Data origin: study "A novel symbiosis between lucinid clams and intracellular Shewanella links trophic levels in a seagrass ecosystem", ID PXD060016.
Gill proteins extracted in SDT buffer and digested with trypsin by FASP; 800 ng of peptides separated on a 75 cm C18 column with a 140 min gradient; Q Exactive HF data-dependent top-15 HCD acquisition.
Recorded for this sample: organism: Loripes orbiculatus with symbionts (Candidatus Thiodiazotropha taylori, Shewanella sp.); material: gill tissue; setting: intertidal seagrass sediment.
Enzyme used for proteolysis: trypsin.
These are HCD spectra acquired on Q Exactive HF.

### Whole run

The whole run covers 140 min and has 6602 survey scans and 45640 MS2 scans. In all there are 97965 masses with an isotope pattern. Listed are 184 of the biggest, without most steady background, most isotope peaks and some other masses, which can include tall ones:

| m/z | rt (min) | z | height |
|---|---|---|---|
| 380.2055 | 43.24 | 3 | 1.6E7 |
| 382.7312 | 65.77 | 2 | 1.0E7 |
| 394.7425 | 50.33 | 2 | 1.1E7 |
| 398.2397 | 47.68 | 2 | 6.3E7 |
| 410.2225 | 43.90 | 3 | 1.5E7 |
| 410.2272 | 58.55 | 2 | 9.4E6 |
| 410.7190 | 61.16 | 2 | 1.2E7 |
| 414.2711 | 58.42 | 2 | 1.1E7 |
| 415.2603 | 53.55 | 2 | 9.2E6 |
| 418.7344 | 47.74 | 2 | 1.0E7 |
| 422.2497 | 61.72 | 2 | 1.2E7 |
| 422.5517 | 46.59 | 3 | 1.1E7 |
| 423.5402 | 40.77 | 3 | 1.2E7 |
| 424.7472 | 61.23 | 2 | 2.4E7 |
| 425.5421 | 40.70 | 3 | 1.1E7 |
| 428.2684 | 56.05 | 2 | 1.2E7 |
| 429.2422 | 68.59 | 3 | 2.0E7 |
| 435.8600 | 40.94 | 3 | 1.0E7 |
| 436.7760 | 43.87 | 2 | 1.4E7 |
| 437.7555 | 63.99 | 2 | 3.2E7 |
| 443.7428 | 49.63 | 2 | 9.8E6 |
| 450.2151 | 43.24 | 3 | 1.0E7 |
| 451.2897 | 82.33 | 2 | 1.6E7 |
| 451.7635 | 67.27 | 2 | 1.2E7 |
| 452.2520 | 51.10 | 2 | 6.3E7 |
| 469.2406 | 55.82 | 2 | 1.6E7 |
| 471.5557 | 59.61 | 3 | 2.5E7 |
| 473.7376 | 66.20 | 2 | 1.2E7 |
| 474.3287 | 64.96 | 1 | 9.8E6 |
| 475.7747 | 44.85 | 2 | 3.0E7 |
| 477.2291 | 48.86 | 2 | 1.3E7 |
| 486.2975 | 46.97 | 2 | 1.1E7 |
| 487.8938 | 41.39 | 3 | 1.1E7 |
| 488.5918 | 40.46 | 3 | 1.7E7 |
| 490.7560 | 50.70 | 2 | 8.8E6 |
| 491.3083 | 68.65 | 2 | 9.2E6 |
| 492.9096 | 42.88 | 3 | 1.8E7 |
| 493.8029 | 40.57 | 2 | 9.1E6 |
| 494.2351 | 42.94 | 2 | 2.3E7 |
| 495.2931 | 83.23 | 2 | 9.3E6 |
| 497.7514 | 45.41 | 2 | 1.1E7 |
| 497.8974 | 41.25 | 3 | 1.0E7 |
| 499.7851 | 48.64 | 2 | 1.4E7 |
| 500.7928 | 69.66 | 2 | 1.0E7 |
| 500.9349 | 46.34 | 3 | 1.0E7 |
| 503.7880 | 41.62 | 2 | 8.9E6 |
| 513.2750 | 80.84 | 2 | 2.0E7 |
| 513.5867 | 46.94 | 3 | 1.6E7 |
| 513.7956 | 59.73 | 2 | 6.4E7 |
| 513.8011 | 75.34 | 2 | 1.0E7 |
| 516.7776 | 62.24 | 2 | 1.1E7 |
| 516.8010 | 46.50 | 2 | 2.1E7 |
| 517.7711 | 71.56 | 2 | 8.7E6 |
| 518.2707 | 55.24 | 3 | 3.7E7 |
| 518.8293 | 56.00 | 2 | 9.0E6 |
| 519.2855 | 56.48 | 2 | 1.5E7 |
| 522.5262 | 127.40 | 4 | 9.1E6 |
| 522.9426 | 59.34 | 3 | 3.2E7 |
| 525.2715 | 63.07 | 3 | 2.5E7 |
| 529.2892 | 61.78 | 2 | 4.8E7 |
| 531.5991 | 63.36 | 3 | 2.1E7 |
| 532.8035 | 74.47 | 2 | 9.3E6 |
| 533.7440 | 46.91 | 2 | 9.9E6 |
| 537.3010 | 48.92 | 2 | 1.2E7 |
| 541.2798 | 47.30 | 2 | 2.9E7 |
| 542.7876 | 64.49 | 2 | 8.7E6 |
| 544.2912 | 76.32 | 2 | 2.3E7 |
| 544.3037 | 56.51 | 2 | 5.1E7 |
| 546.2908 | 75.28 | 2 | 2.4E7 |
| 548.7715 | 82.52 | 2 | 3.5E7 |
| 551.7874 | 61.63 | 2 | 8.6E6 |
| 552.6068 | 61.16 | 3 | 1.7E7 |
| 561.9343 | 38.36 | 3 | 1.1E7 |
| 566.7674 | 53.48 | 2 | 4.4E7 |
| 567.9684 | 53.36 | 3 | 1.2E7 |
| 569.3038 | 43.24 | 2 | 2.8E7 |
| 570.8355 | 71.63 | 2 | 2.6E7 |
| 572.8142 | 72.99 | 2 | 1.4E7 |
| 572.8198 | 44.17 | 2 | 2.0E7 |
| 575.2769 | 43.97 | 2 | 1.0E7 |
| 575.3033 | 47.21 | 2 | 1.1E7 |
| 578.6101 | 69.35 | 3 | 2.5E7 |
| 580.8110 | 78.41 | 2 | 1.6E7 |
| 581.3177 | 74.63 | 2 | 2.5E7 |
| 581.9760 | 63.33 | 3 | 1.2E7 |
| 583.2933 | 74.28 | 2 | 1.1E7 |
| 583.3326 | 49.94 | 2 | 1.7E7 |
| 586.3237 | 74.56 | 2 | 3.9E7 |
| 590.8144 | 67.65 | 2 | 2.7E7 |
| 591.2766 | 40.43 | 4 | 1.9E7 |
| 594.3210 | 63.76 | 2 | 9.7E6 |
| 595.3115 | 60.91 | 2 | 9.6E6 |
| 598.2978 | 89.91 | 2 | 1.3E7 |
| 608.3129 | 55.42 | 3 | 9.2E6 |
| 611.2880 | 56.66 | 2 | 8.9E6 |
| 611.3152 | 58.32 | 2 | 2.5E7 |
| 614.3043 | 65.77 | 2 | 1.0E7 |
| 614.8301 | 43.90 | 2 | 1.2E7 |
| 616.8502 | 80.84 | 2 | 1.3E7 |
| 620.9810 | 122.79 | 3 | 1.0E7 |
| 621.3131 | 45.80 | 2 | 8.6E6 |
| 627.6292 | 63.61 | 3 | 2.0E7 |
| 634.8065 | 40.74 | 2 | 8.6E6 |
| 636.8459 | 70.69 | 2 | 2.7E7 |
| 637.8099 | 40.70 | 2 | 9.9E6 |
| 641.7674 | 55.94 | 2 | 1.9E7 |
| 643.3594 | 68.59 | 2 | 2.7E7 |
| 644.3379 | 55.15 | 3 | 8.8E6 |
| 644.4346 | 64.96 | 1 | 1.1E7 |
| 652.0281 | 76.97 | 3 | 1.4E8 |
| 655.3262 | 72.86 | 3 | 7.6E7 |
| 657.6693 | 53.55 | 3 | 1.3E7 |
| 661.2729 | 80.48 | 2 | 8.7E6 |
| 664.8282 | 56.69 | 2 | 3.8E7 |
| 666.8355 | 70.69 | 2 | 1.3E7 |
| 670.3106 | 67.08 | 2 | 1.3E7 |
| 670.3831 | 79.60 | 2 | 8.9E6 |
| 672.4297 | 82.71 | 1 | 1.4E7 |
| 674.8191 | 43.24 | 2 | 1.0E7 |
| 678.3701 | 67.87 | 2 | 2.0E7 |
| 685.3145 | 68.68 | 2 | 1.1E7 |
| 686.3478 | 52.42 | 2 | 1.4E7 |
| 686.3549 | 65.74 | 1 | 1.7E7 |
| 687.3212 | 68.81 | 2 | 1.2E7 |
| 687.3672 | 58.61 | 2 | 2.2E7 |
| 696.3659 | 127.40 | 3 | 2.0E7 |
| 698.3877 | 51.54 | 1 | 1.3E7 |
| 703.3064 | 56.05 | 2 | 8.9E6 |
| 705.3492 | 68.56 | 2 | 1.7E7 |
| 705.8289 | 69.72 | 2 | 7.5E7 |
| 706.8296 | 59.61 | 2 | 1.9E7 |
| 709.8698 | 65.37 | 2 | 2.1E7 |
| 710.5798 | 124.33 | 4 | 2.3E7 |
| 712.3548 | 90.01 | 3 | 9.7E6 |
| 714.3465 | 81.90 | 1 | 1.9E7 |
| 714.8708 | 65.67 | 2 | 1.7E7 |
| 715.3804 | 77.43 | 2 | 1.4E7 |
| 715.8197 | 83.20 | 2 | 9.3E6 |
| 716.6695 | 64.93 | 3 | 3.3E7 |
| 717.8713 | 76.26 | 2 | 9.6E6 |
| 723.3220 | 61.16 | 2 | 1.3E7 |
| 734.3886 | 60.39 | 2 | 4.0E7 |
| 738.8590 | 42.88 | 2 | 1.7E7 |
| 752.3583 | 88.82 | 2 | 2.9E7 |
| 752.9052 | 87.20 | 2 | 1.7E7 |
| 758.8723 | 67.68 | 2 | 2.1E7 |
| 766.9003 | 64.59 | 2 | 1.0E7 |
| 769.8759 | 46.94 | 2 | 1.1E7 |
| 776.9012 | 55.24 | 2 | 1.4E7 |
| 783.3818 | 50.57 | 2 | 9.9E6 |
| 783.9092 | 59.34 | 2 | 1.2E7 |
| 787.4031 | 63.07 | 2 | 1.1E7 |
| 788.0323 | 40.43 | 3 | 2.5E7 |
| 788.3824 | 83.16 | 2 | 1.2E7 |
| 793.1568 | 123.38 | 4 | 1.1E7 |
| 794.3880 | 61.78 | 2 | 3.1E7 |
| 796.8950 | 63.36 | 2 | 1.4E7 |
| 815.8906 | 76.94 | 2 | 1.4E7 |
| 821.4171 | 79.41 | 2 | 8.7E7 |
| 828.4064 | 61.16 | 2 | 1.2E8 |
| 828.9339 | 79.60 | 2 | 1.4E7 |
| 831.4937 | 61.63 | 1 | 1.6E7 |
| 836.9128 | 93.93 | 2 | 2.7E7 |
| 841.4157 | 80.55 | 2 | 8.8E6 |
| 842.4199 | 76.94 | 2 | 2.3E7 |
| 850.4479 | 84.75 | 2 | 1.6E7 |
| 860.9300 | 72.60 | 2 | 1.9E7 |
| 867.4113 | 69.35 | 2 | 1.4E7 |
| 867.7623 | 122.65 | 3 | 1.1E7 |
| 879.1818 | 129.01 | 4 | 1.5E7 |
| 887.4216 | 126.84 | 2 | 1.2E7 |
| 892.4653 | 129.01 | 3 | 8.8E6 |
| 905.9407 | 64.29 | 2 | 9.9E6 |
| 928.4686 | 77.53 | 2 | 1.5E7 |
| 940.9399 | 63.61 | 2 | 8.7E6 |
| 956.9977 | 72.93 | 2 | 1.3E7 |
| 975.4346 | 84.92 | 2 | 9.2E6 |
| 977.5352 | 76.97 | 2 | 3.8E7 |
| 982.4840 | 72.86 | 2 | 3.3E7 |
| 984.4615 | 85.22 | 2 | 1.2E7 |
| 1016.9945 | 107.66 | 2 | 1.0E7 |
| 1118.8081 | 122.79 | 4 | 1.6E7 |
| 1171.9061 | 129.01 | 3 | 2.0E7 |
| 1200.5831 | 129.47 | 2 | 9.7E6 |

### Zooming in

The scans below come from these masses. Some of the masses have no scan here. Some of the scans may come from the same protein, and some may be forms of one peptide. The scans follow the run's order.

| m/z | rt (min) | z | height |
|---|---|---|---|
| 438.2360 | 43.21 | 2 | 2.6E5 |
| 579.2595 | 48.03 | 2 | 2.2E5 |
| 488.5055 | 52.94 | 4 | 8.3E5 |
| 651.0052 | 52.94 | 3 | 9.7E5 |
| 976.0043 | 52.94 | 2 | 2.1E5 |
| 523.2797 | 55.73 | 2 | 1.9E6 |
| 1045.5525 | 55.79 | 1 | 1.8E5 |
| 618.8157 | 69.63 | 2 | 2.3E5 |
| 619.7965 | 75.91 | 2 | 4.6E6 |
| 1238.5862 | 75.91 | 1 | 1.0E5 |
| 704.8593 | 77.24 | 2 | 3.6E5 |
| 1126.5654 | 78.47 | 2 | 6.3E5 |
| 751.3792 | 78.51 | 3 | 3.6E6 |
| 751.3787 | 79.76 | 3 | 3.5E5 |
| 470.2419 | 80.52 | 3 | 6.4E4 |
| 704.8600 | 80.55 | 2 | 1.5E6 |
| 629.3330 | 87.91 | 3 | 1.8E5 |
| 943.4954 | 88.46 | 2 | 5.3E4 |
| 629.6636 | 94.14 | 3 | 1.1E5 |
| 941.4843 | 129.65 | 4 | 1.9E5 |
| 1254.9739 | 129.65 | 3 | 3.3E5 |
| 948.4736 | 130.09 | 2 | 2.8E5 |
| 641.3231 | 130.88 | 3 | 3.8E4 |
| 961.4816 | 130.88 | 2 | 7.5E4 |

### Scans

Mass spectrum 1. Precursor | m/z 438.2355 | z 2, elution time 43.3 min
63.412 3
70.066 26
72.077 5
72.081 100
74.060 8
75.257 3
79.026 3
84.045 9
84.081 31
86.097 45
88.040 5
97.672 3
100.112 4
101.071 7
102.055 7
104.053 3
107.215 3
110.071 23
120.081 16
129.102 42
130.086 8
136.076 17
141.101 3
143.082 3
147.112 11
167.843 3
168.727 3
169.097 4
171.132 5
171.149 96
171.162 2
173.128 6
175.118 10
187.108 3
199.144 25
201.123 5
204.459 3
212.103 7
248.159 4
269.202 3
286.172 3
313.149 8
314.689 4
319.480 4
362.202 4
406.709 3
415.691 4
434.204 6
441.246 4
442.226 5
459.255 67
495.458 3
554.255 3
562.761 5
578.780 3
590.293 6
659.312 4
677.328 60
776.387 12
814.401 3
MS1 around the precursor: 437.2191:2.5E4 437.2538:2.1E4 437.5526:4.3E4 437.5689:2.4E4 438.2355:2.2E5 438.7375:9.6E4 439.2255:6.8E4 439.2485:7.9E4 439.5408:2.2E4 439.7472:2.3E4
Ions assigned: y1 +K at 147.11, y2 +T at 248.16, y3 +N at 362.20, y4 +P at 459.26, y5 +M at 590.29, y6 +S at 677.33, y7 +V at 776.39, b2 +VV at 199.14, b3 +S at 286.17, y1-H2O at 129.10, y1-NH3 at 130.09, y4-H2O at 441.25, y4-NH3 at 442.23, y6-H2O at 659.31, a2 at 171.15, int. VS-H2O at 169.10, int. VS at 187.11, int. PN at 212.10, int. PNT at 313.15, imm P at 70.07, imm V at 72.08, imm T at 74.06, imm K-NH3 at 84.08, imm M at 104.05
Interpretation: VVSMPNTK
Confidence: firm

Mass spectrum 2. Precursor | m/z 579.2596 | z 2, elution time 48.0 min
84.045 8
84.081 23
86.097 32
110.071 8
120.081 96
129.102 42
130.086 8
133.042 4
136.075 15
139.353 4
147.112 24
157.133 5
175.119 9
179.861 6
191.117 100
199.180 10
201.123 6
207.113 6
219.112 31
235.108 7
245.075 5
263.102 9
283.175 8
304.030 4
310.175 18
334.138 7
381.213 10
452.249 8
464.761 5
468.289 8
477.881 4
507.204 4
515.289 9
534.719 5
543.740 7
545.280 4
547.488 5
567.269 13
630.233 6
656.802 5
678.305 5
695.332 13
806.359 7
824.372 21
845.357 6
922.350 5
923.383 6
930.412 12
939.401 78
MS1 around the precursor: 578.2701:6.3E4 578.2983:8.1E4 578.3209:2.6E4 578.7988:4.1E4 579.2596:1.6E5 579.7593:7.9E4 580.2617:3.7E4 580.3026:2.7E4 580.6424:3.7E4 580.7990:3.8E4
Ions assigned: y1 +K at 147.11, y2 +Y at 310.18, y3 +A at 381.21, y4 +A at 452.25, y5 +D at 567.27, y6 +Q at 695.33, y7 +E at 824.37, y8 +D at 939.40, y9^2 +F at 543.74, b2 +AF at 219.11, b3 +D at 334.14, y1-H2O at 129.10, y1-NH3 at 130.09, y6-NH3 at 678.31, y7-H2O at 806.36, a2 at 191.12, int. AY-CO at 207.11, int. AY at 235.11, int. DE at 245.08, int. FD at 263.10, imm E-H2O at 84.05, imm K-NH3 at 84.08, imm F at 120.08, imm Y at 136.08
Interpretation: AFDEQDAAYK
Confidence: firm

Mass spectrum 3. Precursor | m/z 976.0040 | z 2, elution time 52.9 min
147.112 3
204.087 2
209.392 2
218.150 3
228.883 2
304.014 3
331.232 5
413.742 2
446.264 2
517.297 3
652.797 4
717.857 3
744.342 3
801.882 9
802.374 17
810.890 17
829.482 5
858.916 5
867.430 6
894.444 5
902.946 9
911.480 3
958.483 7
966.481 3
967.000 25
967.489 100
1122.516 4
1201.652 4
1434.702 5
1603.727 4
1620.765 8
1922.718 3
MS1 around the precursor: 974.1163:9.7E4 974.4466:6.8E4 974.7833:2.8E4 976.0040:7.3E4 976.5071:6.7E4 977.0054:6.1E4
Ions assigned: y1 +K at 147.11, y2 +A at 218.15, y3 +I at 331.23, y4 +D at 446.26, y5 +A at 517.30, y8 +AQI at 829.48, y11 +RTD at 1201.65, b10 at 1122.52, b13 +AQI at 1434.70, b13^2 at 717.86, b15 +AD at 1620.77, b15^2 at 810.89, b16^2 +I at 867.43, b17^2 +A at 902.95, b12-NH3^2 at 652.80, b15-NH3 at 1603.73, b15-H2O^2 at 801.88, b15-NH3^2 at 802.37, b16-NH3^2 at 858.92, b17-NH3^2 at 894.44, prec-H2O^2 at 967.00, prec-NH3^2 at 967.49
Interpretation: QGLAHQDRTDAQIADIAK
Confidence: good

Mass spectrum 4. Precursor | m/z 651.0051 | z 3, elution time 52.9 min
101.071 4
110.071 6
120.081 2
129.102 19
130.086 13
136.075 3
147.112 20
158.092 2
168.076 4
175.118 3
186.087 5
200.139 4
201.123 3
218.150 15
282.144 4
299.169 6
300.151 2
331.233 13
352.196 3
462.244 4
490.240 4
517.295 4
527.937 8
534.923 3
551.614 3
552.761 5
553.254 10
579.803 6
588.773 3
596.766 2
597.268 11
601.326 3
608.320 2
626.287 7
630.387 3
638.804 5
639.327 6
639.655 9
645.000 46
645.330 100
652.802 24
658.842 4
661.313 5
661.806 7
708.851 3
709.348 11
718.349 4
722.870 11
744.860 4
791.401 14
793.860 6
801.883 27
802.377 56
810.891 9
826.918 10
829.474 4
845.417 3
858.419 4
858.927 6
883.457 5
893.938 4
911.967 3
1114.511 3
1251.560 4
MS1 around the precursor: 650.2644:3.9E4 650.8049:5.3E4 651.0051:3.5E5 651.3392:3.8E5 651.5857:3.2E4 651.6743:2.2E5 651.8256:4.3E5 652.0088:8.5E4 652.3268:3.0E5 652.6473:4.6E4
The same neutral mass as scan 3, at another charge and at about the same time. Shared peaks include scan 3's b15^2, y1, y2, y3, y5 and y8.
Ions assigned: y1 +K at 147.11, y2 +A at 218.15, y3 +I at 331.23, y5 +AD at 517.30, y8 +AQI at 829.47, y11^2 +RTD at 601.33, y12^2 +D at 658.84, y13^2 +Q at 722.87, y14^2 +H at 791.40, y15^2 +A at 826.92, y15^3 at 551.61, y16^2 +L at 883.46, y17^2 +G at 911.97, y17^3 at 608.32, b2 +QG at 186.09, b3 +L at 299.17, b12^2 at 661.31, b15^2 +IAD at 810.89, y1-H2O at 129.10, y1-NH3 at 130.09, y2-H2O at 200.14, y2-NH3 at 201.12, b2-H2O at 168.08, b3-NH3 at 282.14, b4-H2O at 352.20, b5-NH3 at 490.24, b10-H2O^2 at 552.76, b10-NH3^2 at 553.25, b11-NH3^2 at 588.77, b12-NH3^2 at 652.80, b13-H2O^2 at 708.85, b13-NH3^2 at 709.35, b14-NH3^2 at 744.86, b15-H2O^2 at 801.88, b15-NH3^2 at 802.38, b16-H2O^2 at 858.42, b17-H2O^2 at 893.94, a1 at 101.07, a2 at 158.09, prec-H2O^3 at 645.00, prec-NH3^3 at 645.33, imm H at 110.07, b16-H2O^2+i at 858.93
Interpretation: QGLAHQDRTDAQIADIAK
Confidence: firm

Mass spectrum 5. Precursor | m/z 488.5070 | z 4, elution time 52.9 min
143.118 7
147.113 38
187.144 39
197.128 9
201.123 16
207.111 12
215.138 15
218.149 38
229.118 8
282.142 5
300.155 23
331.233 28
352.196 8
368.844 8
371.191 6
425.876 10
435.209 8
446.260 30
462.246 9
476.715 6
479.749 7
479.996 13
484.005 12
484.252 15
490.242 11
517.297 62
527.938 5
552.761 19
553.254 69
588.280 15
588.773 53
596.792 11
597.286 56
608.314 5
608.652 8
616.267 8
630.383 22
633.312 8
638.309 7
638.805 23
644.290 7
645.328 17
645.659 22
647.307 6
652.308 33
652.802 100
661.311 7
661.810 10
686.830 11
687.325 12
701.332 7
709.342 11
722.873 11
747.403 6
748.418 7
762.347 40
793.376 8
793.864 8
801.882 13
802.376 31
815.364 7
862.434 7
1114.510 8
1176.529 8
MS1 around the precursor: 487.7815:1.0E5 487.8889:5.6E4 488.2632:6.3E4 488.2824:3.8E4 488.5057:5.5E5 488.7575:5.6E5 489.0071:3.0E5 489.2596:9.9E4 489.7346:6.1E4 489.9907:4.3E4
The same neutral mass as scan 4, in a different charge state and at about the same time. Recurring here: scan 4's b12^2, y1, y2, y3, y5, y13^2 and y17^3.
Ions assigned: y1 +K at 147.11, y2 +A at 218.15, y3 +I at 331.23, y4 +D at 446.26, y5 +A at 517.30, y6 +I at 630.38, y13^2 at 722.87, y14^3 +H at 527.94, y17^3 +GLA at 608.31, b11^2 at 597.29, b12^2 +Q at 661.31, y2-NH3 at 201.12, b3-NH3 at 282.14, b4-H2O at 352.20, b5-NH3 at 490.24, b10-H2O^2 at 552.76, b10-NH3^2 at 553.25, b11-NH3 at 1176.53, b11-H2O^2 at 588.28, b11-NH3^2 at 588.77, b12-H2O^2 at 652.31, b12-NH3^2 at 652.80, b13-NH3^2 at 709.34, b15-H2O^2 at 801.88, b15-NH3^2 at 802.38, prec-H2O^4 at 484.01, prec-NH3^4 at 484.25, int. DI at 229.12, int. IAD at 300.16, int. ADIA at 371.19, y17^3+i at 608.65, b12^2+i at 661.81
Interpretation: QGLAHQDRTDAQIADIAK
Confidence: firm

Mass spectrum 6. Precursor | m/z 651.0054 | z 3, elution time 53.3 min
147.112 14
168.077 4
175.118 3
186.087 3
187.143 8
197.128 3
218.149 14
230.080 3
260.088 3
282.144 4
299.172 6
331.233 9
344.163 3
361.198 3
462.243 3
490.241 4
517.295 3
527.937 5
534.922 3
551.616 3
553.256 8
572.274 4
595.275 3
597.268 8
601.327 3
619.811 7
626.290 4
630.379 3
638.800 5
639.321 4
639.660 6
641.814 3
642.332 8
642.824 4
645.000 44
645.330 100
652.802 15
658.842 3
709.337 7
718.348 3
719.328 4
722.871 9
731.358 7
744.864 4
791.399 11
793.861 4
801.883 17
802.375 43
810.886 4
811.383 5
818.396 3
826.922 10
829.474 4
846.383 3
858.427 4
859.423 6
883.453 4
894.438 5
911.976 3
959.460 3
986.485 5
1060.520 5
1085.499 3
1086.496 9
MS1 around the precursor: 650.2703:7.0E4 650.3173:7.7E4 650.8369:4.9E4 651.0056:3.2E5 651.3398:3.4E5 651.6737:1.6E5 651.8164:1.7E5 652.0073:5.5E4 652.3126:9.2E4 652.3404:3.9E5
Same precursor as scan 4 and at about the same time. Shared peaks include that scan's y11^2, y12^2, y13^2, y14^2, y15^2, y15^3, y16^2 and y17^2.
Ions assigned: y1 +K at 147.11, y2 +A at 218.15, y3 +I at 331.23, y5 +AD at 517.30, y6 +I at 630.38, y8 +AQ at 829.47, y11^2 +RTD at 601.33, y12^2 +D at 658.84, y13^2 +Q at 722.87, y14^2 +H at 791.40, y15^2 +A at 826.92, y15^3 at 551.62, y16^2 +L at 883.45, y17^2 +G at 911.98, b2 +QG at 186.09, b3 +L at 299.17, b15^2 at 810.89, b2-H2O at 168.08, b3-NH3 at 282.14, b5-NH3 at 490.24, b10-NH3^2 at 553.26, b12-NH3^2 at 652.80, b13-NH3^2 at 709.34, b14-NH3^2 at 744.86, b15-H2O^2 at 801.88, b15-NH3^2 at 802.38, b16-H2O^2 at 858.43, b17-NH3^2 at 894.44, prec-H2O^3 at 645.00, prec-NH3^3 at 645.33, b15^2+i at 811.38
Interpretation: QGLAHQDRTDAQIADIAK
Confidence: firm

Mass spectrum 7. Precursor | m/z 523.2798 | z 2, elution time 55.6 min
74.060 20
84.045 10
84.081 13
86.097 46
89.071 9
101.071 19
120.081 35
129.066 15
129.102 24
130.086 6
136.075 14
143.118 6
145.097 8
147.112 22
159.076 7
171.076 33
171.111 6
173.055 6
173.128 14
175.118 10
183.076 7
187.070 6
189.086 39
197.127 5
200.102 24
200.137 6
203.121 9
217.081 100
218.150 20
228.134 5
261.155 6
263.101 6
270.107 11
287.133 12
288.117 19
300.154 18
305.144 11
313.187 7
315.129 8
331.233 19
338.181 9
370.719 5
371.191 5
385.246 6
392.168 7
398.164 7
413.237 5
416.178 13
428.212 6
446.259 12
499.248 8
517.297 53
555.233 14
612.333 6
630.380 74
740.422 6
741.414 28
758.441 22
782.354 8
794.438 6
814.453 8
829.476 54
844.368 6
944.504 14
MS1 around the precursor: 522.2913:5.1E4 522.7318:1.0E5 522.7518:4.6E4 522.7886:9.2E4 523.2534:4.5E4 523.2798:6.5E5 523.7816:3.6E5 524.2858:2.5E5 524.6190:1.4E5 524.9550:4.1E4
Relative to scan 3, the neutral mass is about 905.45 Da lighter. Shared peaks include that scan's y1, y2, y3, y4, y5 and y8.
Ions assigned: y1 +K at 147.11, y2 +A at 218.15, y3 +I at 331.23, y4 +D at 446.26, y5 +A at 517.30, y6 +I at 630.38, y7 +Q at 758.44, y8 +A at 829.48, y9 +D at 944.50, b2 +TD at 217.08, b3 +A at 288.12, b4 +Q at 416.18, y1-H2O at 129.10, y1-NH3 at 130.09, y2-H2O at 200.14, y7-H2O at 740.42, y7-NH3 at 741.41, y7-H2O^2 at 370.72, b3-H2O at 270.11, b4-H2O at 398.16, a1 at 74.06, a2 at 189.09, int. DA-CO at 159.08, int. DA at 187.07, int. AQ at 200.10, int. IAD at 300.15, int. AQI at 313.19, int. DAQ at 315.13, int. ADIA at 371.19, int. IADI at 413.24, int. DAQI at 428.21, imm Q-NH3 at 84.05, imm K-NH3 at 84.08, imm L/I at 86.10, imm Q at 101.07
Interpretation: TDAQIADIAK
Confidence: firm

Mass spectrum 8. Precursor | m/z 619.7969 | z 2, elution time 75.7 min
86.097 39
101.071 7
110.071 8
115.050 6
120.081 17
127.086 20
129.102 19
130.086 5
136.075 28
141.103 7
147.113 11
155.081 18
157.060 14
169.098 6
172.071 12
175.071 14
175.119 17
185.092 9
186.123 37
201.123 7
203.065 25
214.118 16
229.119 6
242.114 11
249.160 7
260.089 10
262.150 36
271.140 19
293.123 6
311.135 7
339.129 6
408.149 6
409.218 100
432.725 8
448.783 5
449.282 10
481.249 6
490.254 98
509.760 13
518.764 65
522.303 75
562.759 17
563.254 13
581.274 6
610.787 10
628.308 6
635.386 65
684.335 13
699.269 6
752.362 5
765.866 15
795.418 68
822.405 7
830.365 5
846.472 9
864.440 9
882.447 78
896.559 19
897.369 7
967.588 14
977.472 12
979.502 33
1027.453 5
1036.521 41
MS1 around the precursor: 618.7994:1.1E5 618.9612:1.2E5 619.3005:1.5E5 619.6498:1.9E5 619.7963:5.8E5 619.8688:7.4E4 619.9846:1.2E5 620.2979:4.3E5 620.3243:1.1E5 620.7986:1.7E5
Ions assigned: y1 +R at 175.12, y2 +S at 262.15, y3 +F at 409.22, y4 +I at 522.30, y5 +L at 635.39, y6 +C(+57.02) at 795.42, y7 +S at 882.45, y8 +P at 979.50, y8^2 at 490.25, y9 +G at 1036.52, y9^2 at 518.76, b2 +SD at 203.07, b3 +G at 260.09, b8 at 830.37, y7-H2O at 864.44, y7-H2O^2 at 432.73, y8-H2O^2 at 481.25, y9-H2O^2 at 509.76, b4-H2O at 339.13, b7-H2O at 699.27, a2 at 175.07, prec-H2O^2 at 610.79, int. GP-CO at 127.09, int. GP at 155.08, int. PS at 185.09, int. GPS at 242.11, imm L/I at 86.10, imm F at 120.08
Interpretation: SDGPSC(+57.02)LIFSR
Confidence: firm

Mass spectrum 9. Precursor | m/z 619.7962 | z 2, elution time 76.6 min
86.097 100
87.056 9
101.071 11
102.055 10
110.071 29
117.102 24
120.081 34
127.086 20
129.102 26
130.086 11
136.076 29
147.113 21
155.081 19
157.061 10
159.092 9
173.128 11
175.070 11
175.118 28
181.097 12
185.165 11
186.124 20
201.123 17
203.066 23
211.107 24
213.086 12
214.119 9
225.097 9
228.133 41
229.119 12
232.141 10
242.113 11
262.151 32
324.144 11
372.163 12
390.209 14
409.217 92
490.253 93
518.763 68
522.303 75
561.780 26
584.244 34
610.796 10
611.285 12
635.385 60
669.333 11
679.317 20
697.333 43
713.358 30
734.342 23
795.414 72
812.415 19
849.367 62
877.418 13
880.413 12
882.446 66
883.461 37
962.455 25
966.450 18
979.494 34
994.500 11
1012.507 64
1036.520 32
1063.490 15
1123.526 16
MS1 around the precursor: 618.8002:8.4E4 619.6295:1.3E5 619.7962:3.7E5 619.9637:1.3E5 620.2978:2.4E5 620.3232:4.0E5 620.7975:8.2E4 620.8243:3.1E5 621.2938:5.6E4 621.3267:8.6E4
The same precursor as scan 8. Recurring here: that scan's y4, y5, y6, y7, y8, y8^2, y9 and y9^2.
Ions assigned: y1 +R at 175.12, y2 +S at 262.15, y3 +F at 409.22, y4 +I at 522.30, y5 +L at 635.39, y6 +C(+57.02) at 795.41, y7 +S at 882.45, y8 +P at 979.49, y8^2 at 490.25, y9 +G at 1036.52, y9^2 at 518.76, b2 +SD at 203.07, a2 at 175.07, prec-NH3^2 at 611.29, int. GP-CO at 127.09, int. GP at 155.08, int. GPS at 242.11, imm L/I at 86.10, imm F at 120.08
Interpretation: SDGPSC(+57.02)LIFSR
Confidence: firm

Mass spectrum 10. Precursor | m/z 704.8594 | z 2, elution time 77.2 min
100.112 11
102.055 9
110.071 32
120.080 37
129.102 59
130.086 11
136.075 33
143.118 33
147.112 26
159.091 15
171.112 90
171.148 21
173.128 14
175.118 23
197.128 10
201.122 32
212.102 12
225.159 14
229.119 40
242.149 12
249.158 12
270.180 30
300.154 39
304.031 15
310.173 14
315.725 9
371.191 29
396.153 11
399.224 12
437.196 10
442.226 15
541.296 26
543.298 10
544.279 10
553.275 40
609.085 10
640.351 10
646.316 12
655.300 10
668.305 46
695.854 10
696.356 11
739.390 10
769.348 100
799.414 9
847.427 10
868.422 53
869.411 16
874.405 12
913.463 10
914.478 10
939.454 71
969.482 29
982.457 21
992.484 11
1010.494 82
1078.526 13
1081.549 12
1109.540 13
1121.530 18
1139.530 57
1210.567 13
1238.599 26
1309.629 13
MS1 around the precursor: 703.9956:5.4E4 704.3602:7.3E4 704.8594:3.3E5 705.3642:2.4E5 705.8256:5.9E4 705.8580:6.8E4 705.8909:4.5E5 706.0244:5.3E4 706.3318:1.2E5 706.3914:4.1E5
Ions assigned: y1 +K at 147.11, y2 +Y at 310.17, y4 +GW at 553.28, y5 +D at 668.31, y6 +T at 769.35, y7 +V at 868.42, y8 +A at 939.45, y9 +A at 1010.49, y10 +E at 1139.53, y11 +V at 1238.60, y12 +A at 1309.63, b2 +VA at 171.11, b3 +V at 270.18, b4 +E at 399.22, b6 +AA at 541.30, b10 at 913.46, y1-H2O at 129.10, y1-NH3 at 130.09, y9-H2O at 992.48, y10-H2O at 1121.53, y12-H2O^2 at 646.32, a2 at 143.12, prec-H2O^2 at 695.85, int. VT-CO at 173.13, int. VT at 201.12, int. VE at 229.12, int. AAV at 242.15, int. AVE at 300.15, int. AVEA at 371.19, imm E at 102.06, imm Y at 136.08, imm W at 159.09, prec-H2O^2+i at 696.36
Interpretation: VAVEAAVTDGWYK
Confidence: firm

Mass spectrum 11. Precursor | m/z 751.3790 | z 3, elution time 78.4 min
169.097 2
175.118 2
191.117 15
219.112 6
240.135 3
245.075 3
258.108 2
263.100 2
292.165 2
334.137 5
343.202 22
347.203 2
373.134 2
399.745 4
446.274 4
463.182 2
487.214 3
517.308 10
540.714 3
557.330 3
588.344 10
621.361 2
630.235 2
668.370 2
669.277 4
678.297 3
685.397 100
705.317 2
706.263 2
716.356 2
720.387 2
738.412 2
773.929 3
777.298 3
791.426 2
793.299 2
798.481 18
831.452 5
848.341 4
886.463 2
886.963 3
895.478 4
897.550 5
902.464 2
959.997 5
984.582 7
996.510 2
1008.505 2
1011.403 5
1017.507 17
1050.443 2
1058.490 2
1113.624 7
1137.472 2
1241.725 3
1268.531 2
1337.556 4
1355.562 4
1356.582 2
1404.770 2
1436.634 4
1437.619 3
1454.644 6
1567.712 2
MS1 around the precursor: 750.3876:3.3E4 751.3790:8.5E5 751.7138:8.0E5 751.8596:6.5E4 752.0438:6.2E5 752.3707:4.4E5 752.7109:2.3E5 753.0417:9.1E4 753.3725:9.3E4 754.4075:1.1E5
Relative to scan 2, the neutral mass is about 1094.61 Da heavier. Shared peaks include that scan's b2 and b3. Moved by the same mass: that scan's y1 to 1241.73 (y12 here), y2 to 1404.77 (y13 here).
Ions assigned: y1 +R at 175.12, y3 +TA at 347.20, y4 +V at 446.27, y5 +A at 517.31, y6 +A at 588.34, y7 +P at 685.40, y7^2 at 343.20, y8 +L at 798.48, y8^2 at 399.75, y9 +V at 897.55, y10 +S at 984.58, y11 +E at 1113.62, y12 +K at 1241.73, y12^2 at 621.36, y13 +Y at 1404.77, y14^2 +A at 738.41, y15^2 +A at 773.93, y16^2 +D at 831.45, y17^2 +Q at 895.48, y18^2 +E at 960.00, y19^2 +D at 1017.51, b2 +AF at 219.11, b3 +D at 334.14, b4 +E at 463.18, b6 +QD at 706.26, b7 +A at 777.30, b8 +A at 848.34, b9 +Y at 1011.40, b11 +KE at 1268.53, b12 +S at 1355.56, b12^2 at 678.30, b13 +V at 1454.64, b14 +L at 1567.71, y7-NH3 at 668.37, y17-H2O^2 at 886.46, y17-NH3^2 at 886.96, y19-H2O^2 at 1008.51, b12-H2O at 1337.56, b12-H2O^2 at 669.28, b13-H2O at 1436.63, b13-NH3 at 1437.62, a2 at 191.12, int. PA at 169.10, int. PAA at 240.14, int. DE at 245.08, int. EQ at 258.11, int. FD at 263.10, int. YK at 292.17, int. DEQ at 373.13
Interpretation: AFDEQDAAYKESVLPAAVTAR
Confidence: firm

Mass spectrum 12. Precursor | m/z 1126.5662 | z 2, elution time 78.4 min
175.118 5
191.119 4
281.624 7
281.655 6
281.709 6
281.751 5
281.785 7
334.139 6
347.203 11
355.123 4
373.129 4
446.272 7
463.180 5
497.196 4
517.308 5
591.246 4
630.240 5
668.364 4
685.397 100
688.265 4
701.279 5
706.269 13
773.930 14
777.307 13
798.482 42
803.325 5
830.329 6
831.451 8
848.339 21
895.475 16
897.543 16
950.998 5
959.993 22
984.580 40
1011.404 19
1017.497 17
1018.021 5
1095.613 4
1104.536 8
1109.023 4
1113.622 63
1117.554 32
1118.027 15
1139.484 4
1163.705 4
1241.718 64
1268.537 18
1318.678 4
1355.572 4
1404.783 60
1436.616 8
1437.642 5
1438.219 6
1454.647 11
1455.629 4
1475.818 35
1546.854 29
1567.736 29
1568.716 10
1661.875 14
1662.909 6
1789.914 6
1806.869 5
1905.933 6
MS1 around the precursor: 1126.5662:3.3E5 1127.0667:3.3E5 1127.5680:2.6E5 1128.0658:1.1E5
Same neutral mass as scan 11, in a different charge state and at about the same time. Shared peaks include that scan's y11, y12, y13, y15^2, y16^2, y17^2, y18^2 and y19^2.
Ions assigned: y1 +R at 175.12, y3 +TA at 347.20, y4 +V at 446.27, y5 +A at 517.31, y7 +PA at 685.40, y8 +L at 798.48, y9 +V at 897.54, y10 +S at 984.58, y11 +E at 1113.62, y12 +K at 1241.72, y13 +Y at 1404.78, y14 +A at 1475.82, y15 +A at 1546.85, y15^2 at 773.93, y16 +D at 1661.88, y16^2 at 831.45, y17^2 +Q at 895.48, y18^2 +E at 959.99, y19^2 +D at 1017.50, b3 +AFD at 334.14, b4 +E at 463.18, b5 +Q at 591.25, b6 +D at 706.27, b7 +A at 777.31, b8 +A at 848.34, b9 +Y at 1011.40, b10 +K at 1139.48, b11 +E at 1268.54, b12 +S at 1355.57, b13 +V at 1454.65, b14 +L at 1567.74, b17 +PAA at 1806.87, b18 +V at 1905.93, y7-NH3 at 668.36, y11-H2O at 1095.61, y18-H2O^2 at 951.00, b8-H2O at 830.33, b13-H2O at 1436.62, a2 at 191.12, prec-H2O^2 at 1117.55
Interpretation: AFDEQDAAYKESVLPAAVTAR
Confidence: firm

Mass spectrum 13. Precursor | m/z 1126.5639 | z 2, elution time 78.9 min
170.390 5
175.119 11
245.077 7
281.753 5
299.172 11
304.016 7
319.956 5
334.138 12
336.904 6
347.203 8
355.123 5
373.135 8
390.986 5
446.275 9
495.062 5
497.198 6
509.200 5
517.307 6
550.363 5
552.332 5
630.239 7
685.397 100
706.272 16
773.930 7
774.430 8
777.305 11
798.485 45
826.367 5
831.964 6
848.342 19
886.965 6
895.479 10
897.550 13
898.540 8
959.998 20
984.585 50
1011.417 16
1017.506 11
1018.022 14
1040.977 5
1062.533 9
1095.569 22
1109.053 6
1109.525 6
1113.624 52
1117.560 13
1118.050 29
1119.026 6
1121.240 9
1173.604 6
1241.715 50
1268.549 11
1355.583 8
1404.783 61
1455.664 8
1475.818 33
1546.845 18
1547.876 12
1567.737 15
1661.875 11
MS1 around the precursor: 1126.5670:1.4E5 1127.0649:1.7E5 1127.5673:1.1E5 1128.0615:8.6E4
The same neutral mass as scan 11, in a different charge state. Shared peaks include scan 11's y10, y11, y12, y13, y15^2, y17^2, y18^2 and y19^2.
Ions assigned: y1 +R at 175.12, y3 +TA at 347.20, y4 +V at 446.28, y5 +A at 517.31, y7 +PA at 685.40, y8 +L at 798.49, y9 +V at 897.55, y10 +S at 984.59, y11 +E at 1113.62, y12 +K at 1241.72, y13 +Y at 1404.78, y14 +A at 1475.82, y15 +A at 1546.85, y15^2 at 773.93, y16 +D at 1661.88, y17^2 +Q at 895.48, y18^2 +E at 960.00, y19^2 +D at 1017.51, b3 +AFD at 334.14, b6 +EQD at 706.27, b7 +A at 777.31, b8 +A at 848.34, b9 +Y at 1011.42, b11 +KE at 1268.55, b12 +S at 1355.58, b14 +VL at 1567.74, y17-NH3^2 at 886.97, prec-H2O^2 at 1117.56, prec-NH3^2 at 1118.05, int. DE at 245.08, int. DEQ-H2O at 355.12, int. DEQ at 373.14, y15^2+i at 774.43
Interpretation: AFDEQDAAYKESVLPAAVTAR
Confidence: firm

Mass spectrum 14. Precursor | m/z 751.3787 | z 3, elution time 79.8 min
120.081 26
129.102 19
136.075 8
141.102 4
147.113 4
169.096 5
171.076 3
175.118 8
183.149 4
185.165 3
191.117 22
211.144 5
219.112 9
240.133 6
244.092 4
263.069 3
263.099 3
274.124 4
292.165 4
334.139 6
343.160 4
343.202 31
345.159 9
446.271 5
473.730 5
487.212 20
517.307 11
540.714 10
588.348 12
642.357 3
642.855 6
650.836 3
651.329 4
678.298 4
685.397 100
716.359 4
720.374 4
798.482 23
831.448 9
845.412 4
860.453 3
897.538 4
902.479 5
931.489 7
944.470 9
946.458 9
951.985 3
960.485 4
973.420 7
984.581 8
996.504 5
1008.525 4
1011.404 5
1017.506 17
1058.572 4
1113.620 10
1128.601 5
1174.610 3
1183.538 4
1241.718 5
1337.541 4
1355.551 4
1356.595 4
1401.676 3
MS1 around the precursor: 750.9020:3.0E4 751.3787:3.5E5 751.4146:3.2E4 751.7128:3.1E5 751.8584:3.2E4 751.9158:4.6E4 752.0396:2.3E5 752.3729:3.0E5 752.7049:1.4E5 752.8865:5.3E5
Same precursor as scan 11. Recurring here: scan 11's y7, y7^2, y8, y10, y11, y12, y16^2 and y19^2.
Ions assigned: y1 +R at 175.12, y4 +VTA at 446.27, y5 +A at 517.31, y6 +A at 588.35, y7 +P at 685.40, y7^2 at 343.20, y8 +L at 798.48, y10 +SV at 984.58, y11 +E at 1113.62, y12 +K at 1241.72, y16^2 at 831.45, y19^2 +DEQ at 1017.51, b2 +AF at 219.11, b3 +D at 334.14, b9 at 1011.40, a2 at 191.12, int. PA-CO at 141.10, int. PA at 169.10, int. LP-CO at 183.15, int. LP at 211.14, int. PAA at 240.13, int. QD at 244.09, int. FD at 263.10, int. YK at 292.17, imm F at 120.08, imm Y at 136.08
Interpretation: AFDEQDAAYKESVLPAAVTAR
Confidence: firm

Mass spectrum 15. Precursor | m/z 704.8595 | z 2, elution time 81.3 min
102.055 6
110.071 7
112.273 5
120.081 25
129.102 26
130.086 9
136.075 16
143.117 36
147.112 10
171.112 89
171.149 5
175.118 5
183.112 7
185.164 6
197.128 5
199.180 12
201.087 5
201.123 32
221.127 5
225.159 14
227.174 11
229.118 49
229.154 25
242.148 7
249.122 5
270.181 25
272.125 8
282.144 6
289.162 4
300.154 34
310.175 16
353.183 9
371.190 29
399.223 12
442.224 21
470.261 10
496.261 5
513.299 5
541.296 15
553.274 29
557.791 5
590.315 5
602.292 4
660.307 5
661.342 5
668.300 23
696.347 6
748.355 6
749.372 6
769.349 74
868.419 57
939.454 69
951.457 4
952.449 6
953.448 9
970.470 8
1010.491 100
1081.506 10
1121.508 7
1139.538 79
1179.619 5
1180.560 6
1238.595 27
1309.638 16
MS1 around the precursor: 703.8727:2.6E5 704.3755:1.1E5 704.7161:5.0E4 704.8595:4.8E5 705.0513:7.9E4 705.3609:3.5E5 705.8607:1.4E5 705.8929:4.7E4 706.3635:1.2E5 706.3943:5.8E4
The same precursor as scan 10, but 4 min later. Shared peaks include that scan's y5, y6, y7, y8, y9, y10, y11 and y12.
Ions assigned: y1 +K at 147.11, y2 +Y at 310.18, y4 +GW at 553.27, y5 +D at 668.30, y6 +T at 769.35, y7 +V at 868.42, y8 +A at 939.45, y9 +A at 1010.49, y10 +E at 1139.54, y11 +V at 1238.60, y12 +A at 1309.64, b2 +VA at 171.11, b3 +V at 270.18, b4 +E at 399.22, b5 +A at 470.26, b6 +A at 541.30, y1-H2O at 129.10, y1-NH3 at 130.09, a2 at 143.12, a6 at 513.30, prec-NH3^2 at 696.35, int. VT-H2O at 183.11, int. EA at 201.09, int. VT at 201.12, int. VE at 229.12, int. AAV at 242.15, int. EAA at 272.13, int. AVE-H2O at 282.14, int. AVE at 300.15, int. AVEA at 371.19, imm E at 102.06, imm Y at 136.08
Interpretation: VAVEAAVTDGWYK
Confidence: firm

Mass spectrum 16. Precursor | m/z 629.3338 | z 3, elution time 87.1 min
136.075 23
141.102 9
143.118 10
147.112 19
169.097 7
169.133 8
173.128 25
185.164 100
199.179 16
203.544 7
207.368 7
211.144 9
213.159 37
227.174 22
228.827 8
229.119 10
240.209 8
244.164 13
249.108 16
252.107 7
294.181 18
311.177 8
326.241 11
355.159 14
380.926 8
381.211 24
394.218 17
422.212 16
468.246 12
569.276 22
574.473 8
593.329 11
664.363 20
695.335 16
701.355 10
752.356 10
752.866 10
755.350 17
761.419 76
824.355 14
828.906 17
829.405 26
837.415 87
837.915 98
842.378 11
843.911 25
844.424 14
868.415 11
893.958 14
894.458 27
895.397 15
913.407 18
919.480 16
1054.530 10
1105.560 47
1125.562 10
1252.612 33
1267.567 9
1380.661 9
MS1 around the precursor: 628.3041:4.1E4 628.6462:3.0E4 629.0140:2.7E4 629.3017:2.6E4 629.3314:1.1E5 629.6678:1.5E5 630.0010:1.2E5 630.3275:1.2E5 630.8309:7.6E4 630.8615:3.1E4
Ions assigned: y1 +K at 147.11, y2 +F at 294.18, y5 +GEL at 593.33, y6 +A at 664.36, y7 +P at 761.42, y7^2 at 381.21, y9 +SA at 919.48, y11 +GE at 1105.56, y12 +F at 1252.61, y13^2 +H at 695.34, y14^2 +N at 752.36, y16^2 +GI at 837.42, y17^2 +I at 893.96, b2 +VI at 213.16, b10 at 1054.53, b11 +A at 1125.56, y16-NH3^2 at 828.91, a2 at 185.16, int. AP-CO at 141.10, int. AP at 169.10, int. NH at 252.11, int. PAGE at 355.16, int. GINH at 422.21, int. PAGEL at 468.25, y16-NH3^2+i at 829.41, y16^2+i at 837.92, y17^2+i at 894.46
Interpretation: VIGINHFGESAPAGELFK
Confidence: firm

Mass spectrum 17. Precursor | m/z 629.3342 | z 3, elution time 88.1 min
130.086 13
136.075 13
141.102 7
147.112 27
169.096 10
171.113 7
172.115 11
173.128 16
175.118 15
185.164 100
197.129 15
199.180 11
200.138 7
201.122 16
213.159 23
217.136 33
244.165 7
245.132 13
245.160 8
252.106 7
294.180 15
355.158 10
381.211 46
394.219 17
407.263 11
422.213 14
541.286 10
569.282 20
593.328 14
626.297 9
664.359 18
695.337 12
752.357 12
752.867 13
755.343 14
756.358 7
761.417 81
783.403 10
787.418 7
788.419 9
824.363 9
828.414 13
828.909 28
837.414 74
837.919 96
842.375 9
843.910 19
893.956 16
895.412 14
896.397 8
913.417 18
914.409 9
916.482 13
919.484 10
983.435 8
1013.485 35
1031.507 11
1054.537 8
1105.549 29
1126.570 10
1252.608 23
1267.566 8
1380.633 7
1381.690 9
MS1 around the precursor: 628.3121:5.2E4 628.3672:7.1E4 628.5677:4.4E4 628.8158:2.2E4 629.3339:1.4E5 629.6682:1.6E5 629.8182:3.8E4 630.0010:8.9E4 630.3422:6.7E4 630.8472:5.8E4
Same precursor as scan 16. Shared peaks include scan 16's y7^2, y9, y11, y12, y13^2, y14^2, y16^2 and y17^2.
Ions assigned: y1 +K at 147.11, y2 +F at 294.18, y3 +L at 407.26, y5 +GE at 593.33, y6 +A at 664.36, y7 +P at 761.42, y7^2 at 381.21, y9 +SA at 919.48, y11 +GE at 1105.55, y12 +F at 1252.61, y13^2 +H at 695.34, y14^2 +N at 752.36, y16^2 +GI at 837.41, y17^2 +I at 893.96, b2 +VI at 213.16, b10 at 1054.54, y1-NH3 at 130.09, y10-NH3 at 1031.51, y16-H2O^2 at 828.41, y16-NH3^2 at 828.91, a2 at 185.16, int. AP-CO at 141.10, int. AP at 169.10, int. IG at 171.11, int. NH at 252.11, int. PAGE at 355.16, int. GINH at 422.21, y16^2+i at 837.92
Interpretation: VIGINHFGESAPAGELFK
Confidence: firm

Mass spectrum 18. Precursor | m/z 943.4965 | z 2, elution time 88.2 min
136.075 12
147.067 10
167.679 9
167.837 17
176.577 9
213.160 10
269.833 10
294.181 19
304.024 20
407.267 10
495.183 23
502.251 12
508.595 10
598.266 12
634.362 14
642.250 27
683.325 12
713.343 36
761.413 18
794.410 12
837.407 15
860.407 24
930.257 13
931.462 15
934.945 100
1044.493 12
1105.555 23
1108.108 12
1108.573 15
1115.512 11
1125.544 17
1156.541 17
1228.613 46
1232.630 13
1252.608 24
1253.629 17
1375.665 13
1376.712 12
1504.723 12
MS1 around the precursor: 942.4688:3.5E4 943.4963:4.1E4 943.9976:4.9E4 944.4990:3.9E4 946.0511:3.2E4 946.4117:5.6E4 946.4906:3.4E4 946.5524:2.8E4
The same neutral mass as scan 16, at another charge. Shared peaks include scan 16's b2, y2, y7, y11, y12 and y16^2.
Ions assigned: y2 +FK at 294.18, y3 +L at 407.27, y7 at 761.41, y11 at 1105.56, y12 +F at 1252.61, y16^2 at 837.41, b2 +VI at 213.16, b6 at 634.36
Interpretation: VIGINHFGESAPAGELFK
Confidence: good

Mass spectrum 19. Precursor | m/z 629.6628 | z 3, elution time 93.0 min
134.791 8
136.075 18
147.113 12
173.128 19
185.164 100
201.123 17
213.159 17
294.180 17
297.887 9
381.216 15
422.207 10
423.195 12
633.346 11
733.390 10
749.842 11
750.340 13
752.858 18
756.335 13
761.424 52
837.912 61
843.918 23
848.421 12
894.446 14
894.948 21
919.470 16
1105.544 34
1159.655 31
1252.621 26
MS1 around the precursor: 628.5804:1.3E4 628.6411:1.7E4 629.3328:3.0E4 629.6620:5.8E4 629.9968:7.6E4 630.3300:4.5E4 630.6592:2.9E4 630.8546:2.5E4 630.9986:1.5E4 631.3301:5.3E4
Relative to scan 17, the neutral mass is about 0.99 Da heavier. Shared peaks include that scan's b2, y1, y2, y7, y7^2, y9, y11 and y12. Moved by the same mass, divided by the ion's charge: scan 17's y14^2 to 752.86, y16^2 to 837.91, y17^2 to 894.45.
Ions assigned: y1 +K at 147.11, y2 +F at 294.18, y7 at 761.42, y7^2 at 381.22, y9 +SA at 919.47, y11 +GE at 1105.54, y12 +F at 1252.62, y14^2 +N(+0.98)H at 752.86, y16^2 +GI at 837.91, y17^2 +I at 894.45, b2 +VI at 213.16, a2 at 185.16, int. GIN(+0.98)H at 423.20, y17^2+i at 894.95
Interpretation: VIGIN(+0.98)HFGESAPAGELFK
Confidence: good

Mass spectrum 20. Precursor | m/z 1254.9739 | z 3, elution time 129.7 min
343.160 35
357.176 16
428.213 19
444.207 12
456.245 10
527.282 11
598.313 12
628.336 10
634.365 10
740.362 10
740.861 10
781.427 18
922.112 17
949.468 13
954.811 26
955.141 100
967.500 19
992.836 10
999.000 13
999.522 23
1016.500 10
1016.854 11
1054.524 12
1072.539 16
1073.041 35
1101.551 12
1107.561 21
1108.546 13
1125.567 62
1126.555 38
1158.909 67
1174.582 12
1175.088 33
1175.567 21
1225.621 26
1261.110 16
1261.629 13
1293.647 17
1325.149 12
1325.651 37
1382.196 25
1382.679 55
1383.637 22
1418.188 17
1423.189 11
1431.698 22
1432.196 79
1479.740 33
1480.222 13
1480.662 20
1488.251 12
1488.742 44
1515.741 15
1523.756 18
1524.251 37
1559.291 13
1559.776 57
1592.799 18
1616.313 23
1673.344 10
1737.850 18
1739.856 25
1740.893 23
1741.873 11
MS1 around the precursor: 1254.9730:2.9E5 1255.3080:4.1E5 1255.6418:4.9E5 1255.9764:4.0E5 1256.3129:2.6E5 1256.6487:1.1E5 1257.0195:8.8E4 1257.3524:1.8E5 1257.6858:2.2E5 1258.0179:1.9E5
Ions assigned: b6 at 634.37, b7 +F at 781.43, b9 +GE at 967.50, b10 +S at 1054.52, b11 +A at 1125.57, b13 +PA at 1293.65, b15 +GE at 1479.74, b15^2 at 740.36, b16 +L at 1592.80, b17 +F at 1739.86, b19^2 +KE at 999.00, b20^2 +F at 1072.54, b22^2 +GF at 1174.58, b25^2 +TAE at 1325.15, b26^2 +N at 1382.20, b27^2 +V at 1431.70, b28^2 +L at 1488.25, b29^2 +A at 1523.76, b30^2 +A at 1559.29, y6-H2O at 628.34, y12-H2O at 1225.62, b9-H2O at 949.47, b11-H2O at 1107.56, b11-NH3 at 1108.55, b27-NH3^2 at 1423.19, int. ENV at 343.16, int. INE at 357.18, int. AINE at 428.21, int. NEVT at 444.21, int. ENVL at 456.25, b15^2+i at 740.86, b20^2+i at 1073.04, b22^2+i at 1175.09, b29^2+i at 1524.25
Interpretation: VIGINHFGESAPAGELFKEFGFTAENVLAAINEVTA
Confidence: firm

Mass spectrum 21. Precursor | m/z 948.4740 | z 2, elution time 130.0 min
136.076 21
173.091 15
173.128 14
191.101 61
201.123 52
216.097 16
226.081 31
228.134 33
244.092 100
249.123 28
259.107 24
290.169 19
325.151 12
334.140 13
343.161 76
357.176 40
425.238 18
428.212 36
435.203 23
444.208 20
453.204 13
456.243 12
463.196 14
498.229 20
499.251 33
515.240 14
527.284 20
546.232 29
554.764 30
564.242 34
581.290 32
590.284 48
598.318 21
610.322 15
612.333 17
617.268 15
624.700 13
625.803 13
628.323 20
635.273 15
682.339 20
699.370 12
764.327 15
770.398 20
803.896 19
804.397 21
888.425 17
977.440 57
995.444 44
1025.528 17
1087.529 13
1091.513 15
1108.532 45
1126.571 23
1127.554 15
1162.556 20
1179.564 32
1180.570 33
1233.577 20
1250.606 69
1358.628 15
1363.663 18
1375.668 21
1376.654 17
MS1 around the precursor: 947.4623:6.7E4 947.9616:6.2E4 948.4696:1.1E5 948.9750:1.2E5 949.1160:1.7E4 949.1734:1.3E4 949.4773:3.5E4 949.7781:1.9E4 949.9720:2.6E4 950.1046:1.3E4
Ions assigned: y2 +TA at 191.10, y3 +V at 290.17, b3 +EFG at 334.14, b9 at 995.44, b10 +L at 1108.53, b11 +A at 1179.56, b12 +A at 1250.61, b13 +I at 1363.66, y2-H2O at 173.09, y5-H2O at 515.24, y6-H2O at 628.32, y7-H2O at 699.37, y8-H2O at 770.40, b2-H2O at 259.11, b4-H2O at 463.20, b5-H2O at 564.24, b6-H2O at 635.27, b7-H2O at 764.33, b9-H2O at 977.44, b10-NH3 at 1091.51, b11-NH3 at 1162.56, b12-NH3 at 1233.58, a2 at 249.12, int. ENV-H2O at 325.15, int. ENV at 343.16, int. INE at 357.18, int. AINE at 428.21, int. NEVT at 444.21, int. ENVL at 456.24, b11+i at 1180.57
Interpretation: EFGFTAENVLAAINEVTA
Confidence: good

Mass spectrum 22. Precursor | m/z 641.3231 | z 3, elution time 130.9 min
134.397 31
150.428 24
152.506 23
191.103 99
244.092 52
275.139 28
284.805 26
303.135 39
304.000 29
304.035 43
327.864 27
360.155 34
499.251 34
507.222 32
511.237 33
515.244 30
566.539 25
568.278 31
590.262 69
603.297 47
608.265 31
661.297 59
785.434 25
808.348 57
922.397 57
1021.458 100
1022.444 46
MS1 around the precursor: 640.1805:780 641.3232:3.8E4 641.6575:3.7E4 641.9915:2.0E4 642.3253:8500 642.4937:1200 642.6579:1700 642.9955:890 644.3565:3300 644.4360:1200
Ions assigned: y2 +TA at 191.10, b2 +(+26.02)-EF at 303.14, b3 +G at 360.16, b4 +F at 507.22, b5 +T at 608.27, b7 +AE at 808.35, b8 +N at 922.40, b9 +V at 1021.46, y5-H2O at 515.24, b5-H2O at 590.26, b6-H2O at 661.30, a2 at 275.14, int. EN at 244.09
Interpretation: (+26.02)-EFGFTAENVLAAINEVTA
Confidence: tentative

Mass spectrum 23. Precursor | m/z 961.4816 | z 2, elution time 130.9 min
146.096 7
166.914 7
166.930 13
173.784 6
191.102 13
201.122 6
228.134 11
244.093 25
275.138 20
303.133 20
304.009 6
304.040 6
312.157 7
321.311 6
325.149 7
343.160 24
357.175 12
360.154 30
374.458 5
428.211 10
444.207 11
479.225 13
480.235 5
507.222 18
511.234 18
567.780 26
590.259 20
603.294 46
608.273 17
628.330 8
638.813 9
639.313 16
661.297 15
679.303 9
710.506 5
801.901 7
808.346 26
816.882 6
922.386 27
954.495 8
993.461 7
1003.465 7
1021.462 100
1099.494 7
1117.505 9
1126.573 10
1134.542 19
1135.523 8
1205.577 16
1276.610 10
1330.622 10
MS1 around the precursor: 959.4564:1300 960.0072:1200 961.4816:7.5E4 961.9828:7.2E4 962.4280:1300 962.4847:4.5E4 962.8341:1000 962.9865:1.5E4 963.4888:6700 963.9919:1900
Compared with scan 21, this peptide measures about 26.02 Da heavier. The peaks in common include scan 21's y2. Moved by the same mass: that scan's b3 to 360.15, b9 to 1021.46, b10 to 1134.54, b11 to 1205.58, b12 to 1276.61.
Ions assigned: y2 +TA at 191.10, b2 +(+26.02)-EF at 303.13, b3 +G at 360.15, b4 +F at 507.22, b5 +T at 608.27, b6 +A at 679.30, b7 +E at 808.35, b8 +N at 922.39, b9 +V at 1021.46, b10 +L at 1134.54, b11 +A at 1205.58, b12 +A at 1276.61, y6-H2O at 628.33, b5-H2O at 590.26, b6-H2O at 661.30, b10-NH3 at 1117.51, a2 at 275.14, a4 at 479.23, a9 at 993.46, int. VT at 201.12, int. IN at 228.13, int. EN at 244.09, int. ENV-H2O at 325.15, int. ENV at 343.16, int. INE at 357.18, int. AINE at 428.21, int. NEVT at 444.21
Interpretation: (+26.02)-EFGFTAENVLAAINEVTA
Confidence: good

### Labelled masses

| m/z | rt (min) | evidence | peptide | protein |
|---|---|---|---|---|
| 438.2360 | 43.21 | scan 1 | VVSMPNTK | tkt |
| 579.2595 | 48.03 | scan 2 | AFDEQDAAYK | tkt |
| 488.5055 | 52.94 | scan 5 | QGLAHQDRTDAQIADIAK | tkt |
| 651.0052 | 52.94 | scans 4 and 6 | QGLAHQDRTDAQIADIAK | tkt |
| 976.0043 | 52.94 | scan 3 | QGLAHQDRTDAQIADIAK | tkt |
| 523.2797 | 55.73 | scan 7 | TDAQIADIAK | tkt |
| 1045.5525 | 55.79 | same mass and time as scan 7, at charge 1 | TDAQIADIAK | tkt |
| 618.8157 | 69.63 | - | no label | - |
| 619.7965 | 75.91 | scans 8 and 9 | SDGPSC(+57.02)LIFSR | tkt |
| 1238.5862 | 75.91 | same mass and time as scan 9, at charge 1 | SDGPSC(+57.02)LIFSR | tkt |
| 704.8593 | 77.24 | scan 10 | VAVEAAVTDGWYK | tkt |
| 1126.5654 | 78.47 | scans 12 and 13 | AFDEQDAAYKESVLPAAVTAR | tkt |
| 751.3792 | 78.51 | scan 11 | AFDEQDAAYKESVLPAAVTAR | tkt |
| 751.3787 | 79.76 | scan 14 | AFDEQDAAYKESVLPAAVTAR | tkt |
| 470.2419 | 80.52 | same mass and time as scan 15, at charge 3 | VAVEAAVTDGWYK | tkt |
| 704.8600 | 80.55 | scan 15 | VAVEAAVTDGWYK | tkt |
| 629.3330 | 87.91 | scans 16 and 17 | VIGINHFGESAPAGELFK | tkt |
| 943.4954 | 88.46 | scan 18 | VIGINHFGESAPAGELFK | tkt |
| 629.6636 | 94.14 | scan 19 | VIGIN(+0.98)HFGESAPAGELFK | tkt |
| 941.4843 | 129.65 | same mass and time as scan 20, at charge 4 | VIGINHFGESAPAGELFKEFGFTAENVLAAINEVTA | tkt |
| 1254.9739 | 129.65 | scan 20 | VIGINHFGESAPAGELFKEFGFTAENVLAAINEVTA | tkt |
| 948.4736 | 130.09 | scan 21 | EFGFTAENVLAAINEVTA | tkt |
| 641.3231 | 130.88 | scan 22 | (+26.02)-EFGFTAENVLAAINEVTA (only a guess) | tkt, if the peptide is right |
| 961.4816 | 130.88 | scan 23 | (+26.02)-EFGFTAENVLAAINEVTA | tkt |

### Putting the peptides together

- Scans 1, 2, 3, 4, 5, 6, 7, 8, 9, 10, 11, 12, 13, 14, 15, 16, 17, 18, 19, 20, 21 and 23: 10 peptides of Transketolase (tkt, A0A9E4N6I2, Candidatus Thiodiazotropha). These scans cover residues 511-539, 578-619 and 627-662 of its 662 residues. Scan 22 may belong here too.